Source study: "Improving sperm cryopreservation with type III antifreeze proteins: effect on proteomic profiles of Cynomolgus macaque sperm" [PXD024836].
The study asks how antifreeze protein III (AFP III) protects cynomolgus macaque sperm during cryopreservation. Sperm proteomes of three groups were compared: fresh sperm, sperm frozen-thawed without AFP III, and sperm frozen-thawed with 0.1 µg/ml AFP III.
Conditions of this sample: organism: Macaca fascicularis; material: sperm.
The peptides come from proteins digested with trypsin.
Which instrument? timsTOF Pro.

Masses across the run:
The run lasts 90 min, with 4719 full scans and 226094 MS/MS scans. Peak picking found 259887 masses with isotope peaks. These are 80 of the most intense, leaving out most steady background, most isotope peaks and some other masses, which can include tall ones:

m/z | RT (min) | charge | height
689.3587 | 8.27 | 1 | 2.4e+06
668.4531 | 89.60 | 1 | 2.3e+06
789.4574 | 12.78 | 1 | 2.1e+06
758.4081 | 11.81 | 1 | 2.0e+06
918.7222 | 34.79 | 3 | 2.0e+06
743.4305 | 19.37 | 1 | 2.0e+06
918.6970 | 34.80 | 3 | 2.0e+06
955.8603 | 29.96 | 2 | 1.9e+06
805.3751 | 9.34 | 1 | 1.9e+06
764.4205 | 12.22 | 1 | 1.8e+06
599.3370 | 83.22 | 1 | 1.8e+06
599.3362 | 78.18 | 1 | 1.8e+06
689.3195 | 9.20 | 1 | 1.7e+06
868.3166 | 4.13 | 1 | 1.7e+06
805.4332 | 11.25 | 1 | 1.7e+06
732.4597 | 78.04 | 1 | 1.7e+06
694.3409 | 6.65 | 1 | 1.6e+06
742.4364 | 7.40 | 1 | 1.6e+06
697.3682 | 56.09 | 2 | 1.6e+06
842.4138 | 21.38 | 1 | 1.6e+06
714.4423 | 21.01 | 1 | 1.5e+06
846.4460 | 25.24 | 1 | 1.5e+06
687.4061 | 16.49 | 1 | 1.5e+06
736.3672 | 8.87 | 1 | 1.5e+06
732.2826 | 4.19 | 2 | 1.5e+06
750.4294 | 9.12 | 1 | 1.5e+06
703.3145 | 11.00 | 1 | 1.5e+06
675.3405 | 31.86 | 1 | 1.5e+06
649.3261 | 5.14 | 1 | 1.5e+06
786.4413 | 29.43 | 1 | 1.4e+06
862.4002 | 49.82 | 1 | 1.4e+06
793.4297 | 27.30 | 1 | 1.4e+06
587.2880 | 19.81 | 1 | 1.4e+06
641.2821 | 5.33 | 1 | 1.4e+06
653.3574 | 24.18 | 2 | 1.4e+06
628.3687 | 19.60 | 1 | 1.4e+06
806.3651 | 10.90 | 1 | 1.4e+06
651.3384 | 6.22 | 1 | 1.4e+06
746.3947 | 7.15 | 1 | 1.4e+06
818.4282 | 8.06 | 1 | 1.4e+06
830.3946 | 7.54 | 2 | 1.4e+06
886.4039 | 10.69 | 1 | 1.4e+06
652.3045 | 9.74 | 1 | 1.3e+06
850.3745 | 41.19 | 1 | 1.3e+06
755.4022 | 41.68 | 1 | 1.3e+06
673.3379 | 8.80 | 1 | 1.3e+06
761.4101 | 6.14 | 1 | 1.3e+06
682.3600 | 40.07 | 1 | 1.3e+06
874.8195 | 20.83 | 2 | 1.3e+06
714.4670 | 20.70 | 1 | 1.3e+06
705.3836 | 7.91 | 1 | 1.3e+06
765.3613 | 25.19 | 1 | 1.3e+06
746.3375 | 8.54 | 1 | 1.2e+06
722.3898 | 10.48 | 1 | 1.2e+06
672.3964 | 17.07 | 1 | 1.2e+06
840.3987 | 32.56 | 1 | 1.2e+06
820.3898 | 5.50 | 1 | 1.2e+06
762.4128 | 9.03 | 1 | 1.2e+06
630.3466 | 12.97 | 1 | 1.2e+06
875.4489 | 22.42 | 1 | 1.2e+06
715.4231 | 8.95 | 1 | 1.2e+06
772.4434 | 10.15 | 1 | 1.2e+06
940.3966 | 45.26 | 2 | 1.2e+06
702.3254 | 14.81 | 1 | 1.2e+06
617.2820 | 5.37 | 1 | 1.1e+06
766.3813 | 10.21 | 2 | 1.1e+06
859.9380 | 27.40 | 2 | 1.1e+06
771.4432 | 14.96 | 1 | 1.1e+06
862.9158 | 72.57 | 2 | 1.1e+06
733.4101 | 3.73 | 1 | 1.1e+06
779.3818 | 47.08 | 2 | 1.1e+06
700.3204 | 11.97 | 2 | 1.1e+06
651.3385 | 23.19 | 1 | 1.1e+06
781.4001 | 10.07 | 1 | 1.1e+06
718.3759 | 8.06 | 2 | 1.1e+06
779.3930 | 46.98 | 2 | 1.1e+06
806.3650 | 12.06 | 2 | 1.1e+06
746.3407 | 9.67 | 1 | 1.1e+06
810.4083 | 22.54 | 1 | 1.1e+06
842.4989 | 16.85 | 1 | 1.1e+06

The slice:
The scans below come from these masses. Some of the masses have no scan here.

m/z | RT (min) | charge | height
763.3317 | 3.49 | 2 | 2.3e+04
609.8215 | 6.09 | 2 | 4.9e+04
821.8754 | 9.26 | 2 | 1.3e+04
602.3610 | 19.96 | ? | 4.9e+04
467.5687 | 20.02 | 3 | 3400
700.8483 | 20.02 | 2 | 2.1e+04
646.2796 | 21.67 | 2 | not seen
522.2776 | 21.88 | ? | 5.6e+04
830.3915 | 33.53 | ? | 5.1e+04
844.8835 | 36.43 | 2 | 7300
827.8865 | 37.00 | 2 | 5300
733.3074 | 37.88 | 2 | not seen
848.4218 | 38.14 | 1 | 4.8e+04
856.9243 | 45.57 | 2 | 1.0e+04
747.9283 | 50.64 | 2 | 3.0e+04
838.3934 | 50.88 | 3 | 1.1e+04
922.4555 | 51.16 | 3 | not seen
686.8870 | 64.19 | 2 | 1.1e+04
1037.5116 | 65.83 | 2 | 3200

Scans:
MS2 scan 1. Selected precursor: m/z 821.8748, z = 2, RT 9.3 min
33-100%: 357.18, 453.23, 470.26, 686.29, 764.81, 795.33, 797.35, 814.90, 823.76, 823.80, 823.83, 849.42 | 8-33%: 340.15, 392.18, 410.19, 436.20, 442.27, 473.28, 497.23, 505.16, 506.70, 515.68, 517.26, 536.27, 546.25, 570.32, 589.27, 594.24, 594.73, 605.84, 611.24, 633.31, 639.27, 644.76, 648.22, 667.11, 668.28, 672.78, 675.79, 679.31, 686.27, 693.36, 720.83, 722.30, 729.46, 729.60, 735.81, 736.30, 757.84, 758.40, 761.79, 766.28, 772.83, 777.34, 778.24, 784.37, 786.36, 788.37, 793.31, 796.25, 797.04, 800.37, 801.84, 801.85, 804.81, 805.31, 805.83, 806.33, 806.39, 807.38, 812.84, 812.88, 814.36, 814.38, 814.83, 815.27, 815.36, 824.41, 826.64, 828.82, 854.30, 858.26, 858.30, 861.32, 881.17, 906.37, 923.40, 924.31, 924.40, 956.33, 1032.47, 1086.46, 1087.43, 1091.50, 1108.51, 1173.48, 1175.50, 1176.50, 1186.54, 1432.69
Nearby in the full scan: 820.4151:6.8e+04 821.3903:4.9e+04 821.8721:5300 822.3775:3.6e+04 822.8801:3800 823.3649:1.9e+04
Candidate sequences:
#1 ANK(+43.01)ISYQSSSTEER (tentative, 40%)
Interpreted peaks: 340.15 b3-NH3, 357.18 b3, 442.27 a4, 470.26 b4, 546.25 b10-H2O^2+, 720.83 y12-NH3^2+, 777.34 y7-H2O, 786.36 y13^2+, 795.33 y7, 812.88 parent-H2O^2+, 906.37 y8-NH3, 923.40 y8, 1086.46 y9, 1091.50 b10-H2O, 1173.48 y10

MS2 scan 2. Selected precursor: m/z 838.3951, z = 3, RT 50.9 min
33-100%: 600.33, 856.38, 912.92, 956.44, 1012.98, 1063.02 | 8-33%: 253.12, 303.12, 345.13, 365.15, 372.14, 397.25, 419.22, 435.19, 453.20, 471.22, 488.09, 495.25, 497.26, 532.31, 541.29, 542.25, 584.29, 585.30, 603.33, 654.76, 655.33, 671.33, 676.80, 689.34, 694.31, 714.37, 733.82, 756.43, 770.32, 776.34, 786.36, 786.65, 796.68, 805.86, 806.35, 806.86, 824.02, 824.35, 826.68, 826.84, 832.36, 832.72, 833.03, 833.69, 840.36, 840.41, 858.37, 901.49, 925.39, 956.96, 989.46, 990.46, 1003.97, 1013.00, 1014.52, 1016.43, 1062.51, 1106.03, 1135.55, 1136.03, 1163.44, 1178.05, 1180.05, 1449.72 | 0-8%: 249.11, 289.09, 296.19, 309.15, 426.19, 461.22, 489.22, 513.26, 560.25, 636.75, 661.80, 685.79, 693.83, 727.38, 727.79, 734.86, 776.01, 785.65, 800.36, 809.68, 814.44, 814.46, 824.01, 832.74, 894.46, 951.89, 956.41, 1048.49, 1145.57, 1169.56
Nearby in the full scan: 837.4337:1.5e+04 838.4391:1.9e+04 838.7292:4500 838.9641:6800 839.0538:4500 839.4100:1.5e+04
Candidate sequences:
#1 SASGSVISLTGSNPMHDASMWHLK (firm, 99%)
Interpreted peaks: 303.12 b4, 372.14 b5-H2O, 397.25 y3, 471.22 b6-H2O, 489.22 b6, 584.29 b7-H2O, 671.33 b8-H2O, 676.80 y11^2+, 689.34 b8, 714.37 y5, 733.82 y12^2+, 805.86 y14^2+, 832.72 parent-NH3^3+, 856.38 y15^2+, 912.92 y16^2+, 956.44 y17^2+, 1003.97 y18-H2O^2+, 1013.00 y18^2+, 1062.51 y19^2+, 1063.02 y19^2+ 13C, 1106.03 y20^2+, 1169.56 y22-NH3^2+, 1178.05 y22^2+

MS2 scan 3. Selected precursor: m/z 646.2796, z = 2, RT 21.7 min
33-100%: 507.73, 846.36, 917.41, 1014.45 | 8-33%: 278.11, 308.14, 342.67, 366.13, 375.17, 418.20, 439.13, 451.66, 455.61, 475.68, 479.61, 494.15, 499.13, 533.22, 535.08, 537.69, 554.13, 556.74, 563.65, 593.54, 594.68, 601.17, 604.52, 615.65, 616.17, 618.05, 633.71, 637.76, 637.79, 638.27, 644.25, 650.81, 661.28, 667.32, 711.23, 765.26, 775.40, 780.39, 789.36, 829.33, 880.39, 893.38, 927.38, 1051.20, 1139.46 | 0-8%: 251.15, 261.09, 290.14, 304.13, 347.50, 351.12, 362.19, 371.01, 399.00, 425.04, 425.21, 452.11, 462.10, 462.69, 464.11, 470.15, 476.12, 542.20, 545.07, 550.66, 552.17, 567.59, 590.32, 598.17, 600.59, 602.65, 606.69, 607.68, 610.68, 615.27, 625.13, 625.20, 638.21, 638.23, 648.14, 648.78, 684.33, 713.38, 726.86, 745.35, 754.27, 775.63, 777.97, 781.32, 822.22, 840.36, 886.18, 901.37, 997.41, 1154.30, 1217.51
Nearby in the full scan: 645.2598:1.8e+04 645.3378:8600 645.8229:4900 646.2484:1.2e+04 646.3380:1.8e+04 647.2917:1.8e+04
Candidate sequences:
#1 YNPAGQQDQDR (firm, 99%)
Interpreted peaks: 261.09 b2-NH3, 278.11 b2, 290.14 y2, 375.17 b3, 418.20 y3, 507.73 y9^2+, 533.22 y4, 637.76 parent-NH3^2+, 644.25 y5-NH3, 661.28 y5, 789.36 y6, 829.33 y7-NH3, 846.36 y7, 917.41 y8, 997.41 y9-NH3, 1014.45 y9

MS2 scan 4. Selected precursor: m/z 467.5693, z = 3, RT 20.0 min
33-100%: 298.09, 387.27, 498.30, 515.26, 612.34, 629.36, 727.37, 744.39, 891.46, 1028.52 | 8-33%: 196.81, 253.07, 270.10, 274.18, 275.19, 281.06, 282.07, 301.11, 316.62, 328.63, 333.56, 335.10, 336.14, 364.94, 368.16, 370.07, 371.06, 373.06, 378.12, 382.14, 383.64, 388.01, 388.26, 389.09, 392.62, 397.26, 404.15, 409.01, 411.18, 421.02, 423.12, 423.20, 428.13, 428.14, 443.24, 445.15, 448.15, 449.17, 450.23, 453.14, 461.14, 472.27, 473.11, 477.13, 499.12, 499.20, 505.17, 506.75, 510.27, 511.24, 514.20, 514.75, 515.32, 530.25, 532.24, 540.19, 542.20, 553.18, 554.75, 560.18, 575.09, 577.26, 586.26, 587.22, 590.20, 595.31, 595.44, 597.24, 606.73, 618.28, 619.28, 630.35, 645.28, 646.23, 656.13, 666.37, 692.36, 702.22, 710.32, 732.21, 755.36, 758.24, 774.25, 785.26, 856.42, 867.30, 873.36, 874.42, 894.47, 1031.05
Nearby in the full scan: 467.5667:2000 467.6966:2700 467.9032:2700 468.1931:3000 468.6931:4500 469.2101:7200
Candidate sequences:
#1 VIC(+57.02)HFDNQLVR (firm, 99%)
Interpreted peaks: 274.18 y2, 387.27 y3, 411.18 internal-IC(+57.02)H, 498.30 y4-NH3, 515.32 y4, 560.18 internal-C(+57.02)HFD, 586.26 y9-NH3^2+, 612.34 y5-NH3, 629.36 y5, 727.37 y6-NH3, 744.39 y6, 874.42 y7-NH3, 891.46 y7, 1028.52 y8

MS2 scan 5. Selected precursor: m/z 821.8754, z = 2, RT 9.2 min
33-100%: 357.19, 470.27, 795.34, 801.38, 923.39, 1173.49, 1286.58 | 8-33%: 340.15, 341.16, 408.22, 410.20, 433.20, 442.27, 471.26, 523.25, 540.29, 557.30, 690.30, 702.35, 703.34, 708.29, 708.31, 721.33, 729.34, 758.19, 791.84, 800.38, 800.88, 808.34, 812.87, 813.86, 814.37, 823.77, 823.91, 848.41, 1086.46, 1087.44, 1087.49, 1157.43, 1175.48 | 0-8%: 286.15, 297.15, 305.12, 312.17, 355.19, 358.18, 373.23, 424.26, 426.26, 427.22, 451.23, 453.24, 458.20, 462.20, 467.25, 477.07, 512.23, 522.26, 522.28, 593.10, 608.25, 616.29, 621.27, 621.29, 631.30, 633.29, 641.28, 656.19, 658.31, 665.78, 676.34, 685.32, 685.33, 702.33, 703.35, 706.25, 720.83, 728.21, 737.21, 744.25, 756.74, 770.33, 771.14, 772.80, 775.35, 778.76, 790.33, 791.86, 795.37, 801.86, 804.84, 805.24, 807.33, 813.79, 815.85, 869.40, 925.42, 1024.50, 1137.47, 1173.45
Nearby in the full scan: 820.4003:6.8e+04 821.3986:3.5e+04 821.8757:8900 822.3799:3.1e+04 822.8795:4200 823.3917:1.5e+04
Candidate sequences:
#1 ANK(+43.01)ISYQSSSTEER (good, 85%)
Interpreted peaks: 286.15 y2-H2O, 340.15 b3-NH3, 357.19 b3, 433.20 y3, 453.24 b4-NH3, 462.20 y8^2+, 470.27 b4, 557.30 b5, 621.29 y5, 690.30 y6-H2O, 702.35 b6-H2O, 703.34 b6-NH3, 708.31 y6, 720.83 y12-NH3^2+, 729.34 y12^2+, 795.34 y7, 812.87 parent-H2O^2+, 848.41 b7, 923.39 y8, 1086.46 y9, 1173.49 y10, 1286.58 y11

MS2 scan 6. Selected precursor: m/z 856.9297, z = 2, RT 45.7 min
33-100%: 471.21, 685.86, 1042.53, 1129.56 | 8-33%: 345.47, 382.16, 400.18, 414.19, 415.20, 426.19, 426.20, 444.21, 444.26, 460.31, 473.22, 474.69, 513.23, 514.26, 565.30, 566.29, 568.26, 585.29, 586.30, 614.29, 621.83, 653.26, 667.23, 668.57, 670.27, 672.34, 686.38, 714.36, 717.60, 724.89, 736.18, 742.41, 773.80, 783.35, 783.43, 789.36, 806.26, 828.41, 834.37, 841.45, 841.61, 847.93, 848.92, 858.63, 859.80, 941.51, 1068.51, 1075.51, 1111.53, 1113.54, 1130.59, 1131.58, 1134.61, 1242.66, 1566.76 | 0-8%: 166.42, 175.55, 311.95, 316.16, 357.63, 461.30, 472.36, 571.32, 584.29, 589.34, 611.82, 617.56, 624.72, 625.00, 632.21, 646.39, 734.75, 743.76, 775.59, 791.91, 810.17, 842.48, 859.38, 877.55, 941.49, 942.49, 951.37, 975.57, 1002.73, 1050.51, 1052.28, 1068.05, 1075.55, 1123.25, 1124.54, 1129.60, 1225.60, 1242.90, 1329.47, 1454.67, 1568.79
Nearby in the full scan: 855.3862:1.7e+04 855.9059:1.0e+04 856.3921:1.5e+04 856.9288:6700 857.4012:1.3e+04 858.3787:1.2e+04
Candidate sequences:
#1 NDIGAISTTGHGESILK (firm, 99%)
Interpreted peaks: 400.18 b4, 460.31 y4, 471.21 b5, 565.30 y11^2+, 566.29 b6-H2O, 589.34 y5, 621.83 y12^2+, 685.86 y14^2+, 742.41 y15^2+, 783.43 y7, 847.93 parent-H2O^2+, 941.51 y9, 1042.53 y10, 1050.51 b11-NH3, 1124.54 b12, 1129.60 y11, 1242.66 y12, 1566.76 b16

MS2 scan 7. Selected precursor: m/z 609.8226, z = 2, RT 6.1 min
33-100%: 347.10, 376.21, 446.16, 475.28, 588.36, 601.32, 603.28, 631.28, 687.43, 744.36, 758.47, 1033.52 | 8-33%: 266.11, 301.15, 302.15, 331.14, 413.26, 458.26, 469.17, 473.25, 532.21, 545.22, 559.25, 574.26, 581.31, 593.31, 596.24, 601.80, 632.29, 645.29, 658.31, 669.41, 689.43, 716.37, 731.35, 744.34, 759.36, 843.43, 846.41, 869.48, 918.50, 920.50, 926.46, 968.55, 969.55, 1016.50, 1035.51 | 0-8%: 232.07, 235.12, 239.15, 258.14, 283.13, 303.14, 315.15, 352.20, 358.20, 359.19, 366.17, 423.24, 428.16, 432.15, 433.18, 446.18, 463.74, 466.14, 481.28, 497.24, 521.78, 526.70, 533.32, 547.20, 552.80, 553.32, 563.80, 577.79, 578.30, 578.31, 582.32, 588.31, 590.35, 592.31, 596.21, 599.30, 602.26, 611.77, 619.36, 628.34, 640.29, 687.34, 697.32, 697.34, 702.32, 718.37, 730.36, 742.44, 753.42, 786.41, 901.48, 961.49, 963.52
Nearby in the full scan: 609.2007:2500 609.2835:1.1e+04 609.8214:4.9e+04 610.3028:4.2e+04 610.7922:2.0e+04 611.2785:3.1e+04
Candidate sequences:
#1 GKDC(+57.02)AVIVTQK (firm, 99%)
Interpreted peaks: 258.14 y2-NH3, 283.13 b3-H2O, 301.15 b3, 347.10 internal-DC(+57.02)A, 358.20 y3-H2O, 359.19 y3-NH3, 376.21 y3, 446.16 internal-DC(+57.02)AV, 463.74 b9-H2O^2+, 475.28 y4, 532.21 b5, 581.31 y10^2+, 588.36 y5, 601.32 parent-NH3^2+, 603.28 a6, 631.28 b6, 669.41 y6-H2O, 687.43 y6, 716.37 a7, 744.36 b7, 758.47 y7, 843.43 b8, 901.48 y8-NH3, 918.50 y8, 926.46 b9-H2O, 1016.50 y9-NH3, 1033.52 y9

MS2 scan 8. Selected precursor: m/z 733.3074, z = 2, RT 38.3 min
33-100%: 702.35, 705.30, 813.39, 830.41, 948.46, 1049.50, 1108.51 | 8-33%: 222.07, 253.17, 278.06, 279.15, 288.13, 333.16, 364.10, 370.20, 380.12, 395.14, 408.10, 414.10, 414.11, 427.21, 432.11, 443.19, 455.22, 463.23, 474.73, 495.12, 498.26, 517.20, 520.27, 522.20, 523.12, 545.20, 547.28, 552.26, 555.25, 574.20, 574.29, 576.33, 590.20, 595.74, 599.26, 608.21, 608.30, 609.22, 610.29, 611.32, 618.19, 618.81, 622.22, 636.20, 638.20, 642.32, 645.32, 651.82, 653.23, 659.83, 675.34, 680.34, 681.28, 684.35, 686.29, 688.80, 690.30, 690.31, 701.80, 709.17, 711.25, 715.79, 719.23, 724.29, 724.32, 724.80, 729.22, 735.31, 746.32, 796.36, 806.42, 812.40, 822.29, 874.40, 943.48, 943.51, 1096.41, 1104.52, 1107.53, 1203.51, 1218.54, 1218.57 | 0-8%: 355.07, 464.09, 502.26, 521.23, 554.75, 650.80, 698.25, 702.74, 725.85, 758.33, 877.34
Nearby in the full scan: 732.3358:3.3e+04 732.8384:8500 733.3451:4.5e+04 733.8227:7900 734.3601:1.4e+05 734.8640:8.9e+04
Candidate sequences:
#1 SC(+57.02)DC(+57.02)LQGFQLTH (firm, 99%)
Interpreted peaks: 370.20 y3, 498.26 y4, 517.20 internal-DC(+57.02)LQ, 523.12 b4, 552.26 y9^2+, 608.21 a5, 618.19 b5-H2O, 636.20 b5, 645.32 y5, 681.28 y11-NH3^2+, 702.35 y6, 724.29 parent-H2O^2+, 724.80 parent-NH3^2+, 812.40 y7-H2O, 813.39 y7-NH3, 830.41 y7, 943.48 y8, 1096.41 b9, 1218.54 y10

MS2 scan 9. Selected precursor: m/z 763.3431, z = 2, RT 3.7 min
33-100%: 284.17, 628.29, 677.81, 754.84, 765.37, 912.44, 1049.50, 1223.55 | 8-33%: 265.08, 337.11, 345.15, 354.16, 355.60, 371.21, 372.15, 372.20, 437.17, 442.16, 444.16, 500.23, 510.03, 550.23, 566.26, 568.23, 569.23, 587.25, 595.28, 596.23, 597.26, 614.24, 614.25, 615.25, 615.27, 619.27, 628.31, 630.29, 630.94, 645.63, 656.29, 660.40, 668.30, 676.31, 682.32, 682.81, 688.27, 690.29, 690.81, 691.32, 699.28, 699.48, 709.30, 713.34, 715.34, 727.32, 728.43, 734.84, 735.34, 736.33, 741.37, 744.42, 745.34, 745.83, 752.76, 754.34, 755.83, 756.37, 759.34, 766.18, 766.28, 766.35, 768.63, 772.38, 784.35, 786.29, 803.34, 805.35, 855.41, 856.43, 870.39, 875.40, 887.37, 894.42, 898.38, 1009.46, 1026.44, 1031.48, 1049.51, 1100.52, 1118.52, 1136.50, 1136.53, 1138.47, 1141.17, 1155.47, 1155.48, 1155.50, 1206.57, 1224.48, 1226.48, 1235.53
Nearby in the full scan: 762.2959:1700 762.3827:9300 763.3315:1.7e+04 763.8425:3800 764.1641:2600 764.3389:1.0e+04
Candidate sequences:
#1 GSASSSHGNIQESHK (firm, 99%)
Interpreted peaks: 284.17 y2, 371.21 y3, 372.15 b5-H2O, 596.23 b7-H2O, 614.25 b7, 628.31 y5, 682.32 y13-H2O^2+, 682.81 y13-NH3^2+, 690.29 b14^2+, 691.32 y13^2+, 734.84 y14^2+, 735.34 y14^2+ 13C, 741.37 y6, 754.34 parent-H2O^2+, 754.84 parent-NH3^2+, 894.42 y8-H2O, 898.38 b10, 912.44 y8, 1026.44 b11, 1031.48 y9-H2O, 1049.51 y9, 1118.52 y10-H2O, 1136.53 y10, 1138.47 b12-NH3, 1155.50 b12, 1206.57 y11-NH3, 1223.55 y11

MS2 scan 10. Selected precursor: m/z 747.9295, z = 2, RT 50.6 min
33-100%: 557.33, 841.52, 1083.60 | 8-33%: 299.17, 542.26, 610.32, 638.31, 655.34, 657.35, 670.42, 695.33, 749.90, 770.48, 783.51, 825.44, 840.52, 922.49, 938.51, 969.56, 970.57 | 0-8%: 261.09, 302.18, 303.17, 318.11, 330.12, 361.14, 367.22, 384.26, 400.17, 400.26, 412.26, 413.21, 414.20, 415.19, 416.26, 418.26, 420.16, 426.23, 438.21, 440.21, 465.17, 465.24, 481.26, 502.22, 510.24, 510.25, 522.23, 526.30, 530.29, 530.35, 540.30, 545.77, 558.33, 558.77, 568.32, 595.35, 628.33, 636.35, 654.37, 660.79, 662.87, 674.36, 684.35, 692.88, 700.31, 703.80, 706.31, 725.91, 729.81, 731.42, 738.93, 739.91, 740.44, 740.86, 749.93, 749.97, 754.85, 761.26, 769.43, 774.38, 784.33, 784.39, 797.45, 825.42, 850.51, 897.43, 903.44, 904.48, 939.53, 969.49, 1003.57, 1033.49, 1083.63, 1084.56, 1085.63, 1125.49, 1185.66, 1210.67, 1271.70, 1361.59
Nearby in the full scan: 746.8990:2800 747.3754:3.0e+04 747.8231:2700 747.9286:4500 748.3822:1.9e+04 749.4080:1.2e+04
Candidate sequences:
#1 LGQINEGLIPVSVR (firm, 99%)
Interpreted peaks: 299.17 b3, 413.21 internal-GQIN, 414.20 internal-INEG, 526.30 b5, 540.30 y5-NH3, 557.33 y5, 638.31 b6-NH3, 654.37 y12-NH3^2+, 655.34 b6, 662.87 y12^2+, 670.42 y6, 695.33 b7-NH3, 738.93 parent-H2O^2+, 783.51 y7, 825.44 b8, 840.52 y8, 938.51 b9, 969.56 y9, 970.57 y9 13C, 1083.63 y10

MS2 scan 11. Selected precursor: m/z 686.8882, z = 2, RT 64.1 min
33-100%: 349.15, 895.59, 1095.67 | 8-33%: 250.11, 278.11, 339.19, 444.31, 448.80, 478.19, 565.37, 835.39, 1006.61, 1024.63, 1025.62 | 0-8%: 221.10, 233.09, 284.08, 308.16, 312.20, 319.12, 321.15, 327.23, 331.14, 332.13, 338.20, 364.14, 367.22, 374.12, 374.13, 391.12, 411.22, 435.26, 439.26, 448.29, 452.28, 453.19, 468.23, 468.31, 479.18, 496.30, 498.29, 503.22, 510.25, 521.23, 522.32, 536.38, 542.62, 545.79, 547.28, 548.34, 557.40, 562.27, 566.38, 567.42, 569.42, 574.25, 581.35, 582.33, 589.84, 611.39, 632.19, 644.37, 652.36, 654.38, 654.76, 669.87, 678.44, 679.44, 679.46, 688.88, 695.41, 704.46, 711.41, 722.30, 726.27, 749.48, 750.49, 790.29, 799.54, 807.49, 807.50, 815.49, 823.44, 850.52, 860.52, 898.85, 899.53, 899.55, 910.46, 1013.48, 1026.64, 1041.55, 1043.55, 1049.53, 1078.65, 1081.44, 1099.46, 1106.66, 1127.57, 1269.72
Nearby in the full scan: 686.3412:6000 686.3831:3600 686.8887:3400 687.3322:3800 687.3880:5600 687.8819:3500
Candidate sequences:
#1 NYAEPLQLLLAK (good, 90%)
Interpreted peaks: 250.11 a2, 278.11 b2, 321.15 a3, 331.14 b3-H2O, 332.13 b3-NH3, 349.15 b3, 444.31 y4, 452.28 internal-PLQL, 468.31 internal-LQLL, 478.19 b4, 548.34 y10^2+, 557.40 y5, 565.37 internal-PLQLL, 895.59 y8, 1006.61 y9-H2O, 1024.63 y9, 1078.65 y10-NH3, 1095.67 y10

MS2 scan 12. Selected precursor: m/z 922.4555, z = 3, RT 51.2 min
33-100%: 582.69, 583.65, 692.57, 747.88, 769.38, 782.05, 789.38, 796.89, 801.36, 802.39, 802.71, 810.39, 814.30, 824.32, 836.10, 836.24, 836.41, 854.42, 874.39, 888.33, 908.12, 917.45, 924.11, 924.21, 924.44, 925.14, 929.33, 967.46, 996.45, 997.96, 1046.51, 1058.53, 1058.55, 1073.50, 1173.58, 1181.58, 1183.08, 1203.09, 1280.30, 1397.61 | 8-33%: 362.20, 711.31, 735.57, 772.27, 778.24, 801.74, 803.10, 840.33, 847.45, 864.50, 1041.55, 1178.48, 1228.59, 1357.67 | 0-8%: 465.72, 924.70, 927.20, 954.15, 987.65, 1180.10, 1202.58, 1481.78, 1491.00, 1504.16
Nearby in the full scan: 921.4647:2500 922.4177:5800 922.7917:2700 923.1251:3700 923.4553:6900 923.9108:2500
Candidate sequences:
#1 FLTPGLTHTMEQHVDPEALQK(+43.01)MAK (speculative, 20%)
#2 FLTPGLTHTMEQHVDPEALQKMAK(+43.01) (speculative, 15%)
Interpreted peaks, assuming the first: 362.20 b3, 769.38 y13^2+, 796.89 b14^2+, 854.42 b15^2+, 967.46 b17^2+, 1041.55 y9-NH3, 1058.55 y9, 1173.58 y10, 1202.58 y21^2+, 1228.59 b11

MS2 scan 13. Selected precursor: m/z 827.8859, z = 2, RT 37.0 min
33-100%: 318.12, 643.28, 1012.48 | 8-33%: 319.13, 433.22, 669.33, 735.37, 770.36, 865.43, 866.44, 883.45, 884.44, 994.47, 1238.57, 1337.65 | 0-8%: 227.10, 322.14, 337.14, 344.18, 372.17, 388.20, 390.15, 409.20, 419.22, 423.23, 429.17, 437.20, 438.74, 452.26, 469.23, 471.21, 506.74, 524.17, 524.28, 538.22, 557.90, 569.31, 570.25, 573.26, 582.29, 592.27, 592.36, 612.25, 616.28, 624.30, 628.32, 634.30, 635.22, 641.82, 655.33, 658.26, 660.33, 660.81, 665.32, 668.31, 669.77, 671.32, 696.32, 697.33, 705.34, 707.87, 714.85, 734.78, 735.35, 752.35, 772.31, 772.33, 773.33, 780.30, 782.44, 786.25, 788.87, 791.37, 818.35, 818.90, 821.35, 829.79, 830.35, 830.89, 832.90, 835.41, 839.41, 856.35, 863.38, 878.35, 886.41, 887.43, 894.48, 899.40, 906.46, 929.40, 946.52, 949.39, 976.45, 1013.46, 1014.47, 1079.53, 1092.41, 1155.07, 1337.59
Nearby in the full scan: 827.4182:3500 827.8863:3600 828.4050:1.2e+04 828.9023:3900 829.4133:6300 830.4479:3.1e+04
Candidate sequences:
#1 HTSTELTIEPEVPSD (good, 90%)
Interpreted peaks: 227.10 internal-EP, 318.12 y3, 344.18 internal-TEL, 433.22 b8-H2O^2+, 469.23 internal-IEPE, 506.74 b9^2+, 538.22 b5-H2O, 643.28 y6, 660.33 b12-H2O^2+, 669.33 b6, 752.35 b7-H2O, 770.36 b7, 772.33 y7, 818.90 parent-H2O^2+, 865.43 b8-H2O, 883.45 b8, 884.44 b8 13C, 994.47 b9-H2O, 1012.48 b9, 1238.57 b11, 1337.65 b12

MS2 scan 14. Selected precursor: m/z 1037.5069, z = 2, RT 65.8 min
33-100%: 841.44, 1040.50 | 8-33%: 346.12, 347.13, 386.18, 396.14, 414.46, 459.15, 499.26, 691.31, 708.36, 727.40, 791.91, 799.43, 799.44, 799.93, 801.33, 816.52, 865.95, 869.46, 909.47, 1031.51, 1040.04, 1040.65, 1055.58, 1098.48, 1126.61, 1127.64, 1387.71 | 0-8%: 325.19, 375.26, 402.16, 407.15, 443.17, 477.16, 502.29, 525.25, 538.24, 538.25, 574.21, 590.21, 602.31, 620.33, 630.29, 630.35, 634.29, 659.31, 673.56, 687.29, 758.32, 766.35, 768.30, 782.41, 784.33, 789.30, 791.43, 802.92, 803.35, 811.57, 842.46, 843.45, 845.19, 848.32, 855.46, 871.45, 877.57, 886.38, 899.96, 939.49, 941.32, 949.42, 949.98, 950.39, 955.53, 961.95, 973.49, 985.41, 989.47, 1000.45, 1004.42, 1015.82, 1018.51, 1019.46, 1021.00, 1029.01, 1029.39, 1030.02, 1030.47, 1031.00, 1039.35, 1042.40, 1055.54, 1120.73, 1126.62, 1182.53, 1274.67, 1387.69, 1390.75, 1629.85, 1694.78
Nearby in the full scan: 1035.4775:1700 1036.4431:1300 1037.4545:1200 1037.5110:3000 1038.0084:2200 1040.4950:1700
Candidate sequences:
#1 EESMPINFATLNPQEVVR (firm, 99%)
Interpreted peaks: 325.19 internal-PIN, 346.12 b3, 459.15 b4-H2O, 477.16 b4, 502.29 y4, 574.21 b5, 630.35 y5, 687.29 b6, 727.40 y6, 784.33 b7-NH3, 799.44 y14^2+, 801.33 b7, 841.44 y7, 899.96 y16-NH3^2+, 1019.46 b9, 1029.01 parent-NH3^2+, 1055.58 y9, 1126.62 y10, 1387.71 y12

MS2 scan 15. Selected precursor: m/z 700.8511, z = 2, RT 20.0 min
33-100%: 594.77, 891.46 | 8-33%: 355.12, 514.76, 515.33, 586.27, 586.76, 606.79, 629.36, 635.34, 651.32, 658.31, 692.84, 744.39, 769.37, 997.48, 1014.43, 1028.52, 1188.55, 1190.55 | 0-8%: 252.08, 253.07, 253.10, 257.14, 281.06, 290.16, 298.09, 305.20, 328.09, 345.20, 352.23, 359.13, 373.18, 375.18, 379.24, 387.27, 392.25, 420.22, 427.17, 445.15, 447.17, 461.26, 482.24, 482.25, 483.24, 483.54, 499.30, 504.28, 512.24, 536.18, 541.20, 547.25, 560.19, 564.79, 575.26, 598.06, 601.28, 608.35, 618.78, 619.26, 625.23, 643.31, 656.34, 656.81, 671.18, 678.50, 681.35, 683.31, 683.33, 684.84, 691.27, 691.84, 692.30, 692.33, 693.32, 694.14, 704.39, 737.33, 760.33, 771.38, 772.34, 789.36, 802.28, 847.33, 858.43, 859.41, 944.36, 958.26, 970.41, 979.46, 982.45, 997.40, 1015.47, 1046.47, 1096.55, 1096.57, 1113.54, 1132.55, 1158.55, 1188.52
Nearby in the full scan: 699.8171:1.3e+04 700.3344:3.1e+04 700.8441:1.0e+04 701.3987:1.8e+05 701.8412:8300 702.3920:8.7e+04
Same neutral mass as scan 4, in a different charge state and at about the same time. The peaks in common include that scan's y3, y4, y5, y6, y7 and y8.
Candidate sequences:
#1 VIC(+57.02)HFDNQLVR (firm, 99%)
Interpreted peaks: 345.20 a3, 373.18 b3, 387.27 y3, 514.76 y8^2+, 515.33 y4, 560.19 internal-C(+57.02)HFD, 586.27 y9-NH3^2+, 594.77 y9^2+, 629.36 y5, 651.32 y10^2+, 691.84 parent-H2O^2+, 692.33 parent-NH3^2+, 692.84 parent-NH3^2+ 13C, 744.39 y6, 772.34 b6, 891.46 y7, 997.40 b8-NH3, 1014.43 b8, 1028.52 y8, 1188.55 y9

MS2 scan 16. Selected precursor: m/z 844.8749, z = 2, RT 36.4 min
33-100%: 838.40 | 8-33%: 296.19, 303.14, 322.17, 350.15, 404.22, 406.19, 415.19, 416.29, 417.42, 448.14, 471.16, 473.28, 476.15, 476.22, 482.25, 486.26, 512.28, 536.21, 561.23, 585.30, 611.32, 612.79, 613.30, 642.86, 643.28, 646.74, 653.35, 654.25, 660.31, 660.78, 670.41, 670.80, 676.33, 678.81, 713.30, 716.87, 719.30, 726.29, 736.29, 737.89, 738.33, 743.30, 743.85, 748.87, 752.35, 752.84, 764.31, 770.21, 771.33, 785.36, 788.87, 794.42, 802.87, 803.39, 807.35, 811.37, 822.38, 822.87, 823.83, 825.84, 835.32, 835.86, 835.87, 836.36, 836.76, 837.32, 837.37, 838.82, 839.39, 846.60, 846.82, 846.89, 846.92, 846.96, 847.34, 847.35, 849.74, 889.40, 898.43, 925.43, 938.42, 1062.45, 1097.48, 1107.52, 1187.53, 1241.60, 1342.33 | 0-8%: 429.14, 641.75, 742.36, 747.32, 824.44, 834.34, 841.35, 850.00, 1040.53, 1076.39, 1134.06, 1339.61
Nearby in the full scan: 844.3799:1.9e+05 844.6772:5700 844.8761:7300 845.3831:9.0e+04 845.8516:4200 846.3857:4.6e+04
Candidate sequences:
#1 WYDADLSPAGHEEAK (fair, 65%)
Interpreted peaks: 350.15 b2, 476.22 y4, 536.21 b4, 612.79 y12^2+, 613.30 y5, 764.31 b6, 835.87 parent-H2O^2+, 836.36 parent-NH3^2+, 838.40 y8, 925.43 y9, 1339.61 y13

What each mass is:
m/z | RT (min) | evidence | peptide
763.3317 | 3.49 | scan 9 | GSASSSHGNIQESHK
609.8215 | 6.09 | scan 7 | GKDC(+57.02)AVIVTQK
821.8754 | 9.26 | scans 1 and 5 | ANK(+43.01)ISYQSSSTEER
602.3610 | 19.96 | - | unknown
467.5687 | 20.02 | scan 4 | VIC(+57.02)HFDNQLVR
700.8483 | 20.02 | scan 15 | VIC(+57.02)HFDNQLVR
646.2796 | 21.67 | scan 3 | YNPAGQQDQDR
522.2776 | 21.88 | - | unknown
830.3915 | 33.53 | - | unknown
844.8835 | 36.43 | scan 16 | WYDADLSPAGHEEAK (uncertain)
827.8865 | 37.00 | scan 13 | HTSTELTIEPEVPSD
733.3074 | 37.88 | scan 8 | SC(+57.02)DC(+57.02)LQGFQLTH
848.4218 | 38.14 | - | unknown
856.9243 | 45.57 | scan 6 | NDIGAISTTGHGESILK
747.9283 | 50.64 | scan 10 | LGQINEGLIPVSVR
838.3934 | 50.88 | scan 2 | SASGSVISLTGSNPMHDASMWHLK
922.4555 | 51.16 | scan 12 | FLTPGLTHTMEQHVDPEALQK(+43.01)MAK (only a guess)
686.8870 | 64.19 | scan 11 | NYAEPLQLLLAK
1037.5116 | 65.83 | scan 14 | EESMPINFATLNPQEVVR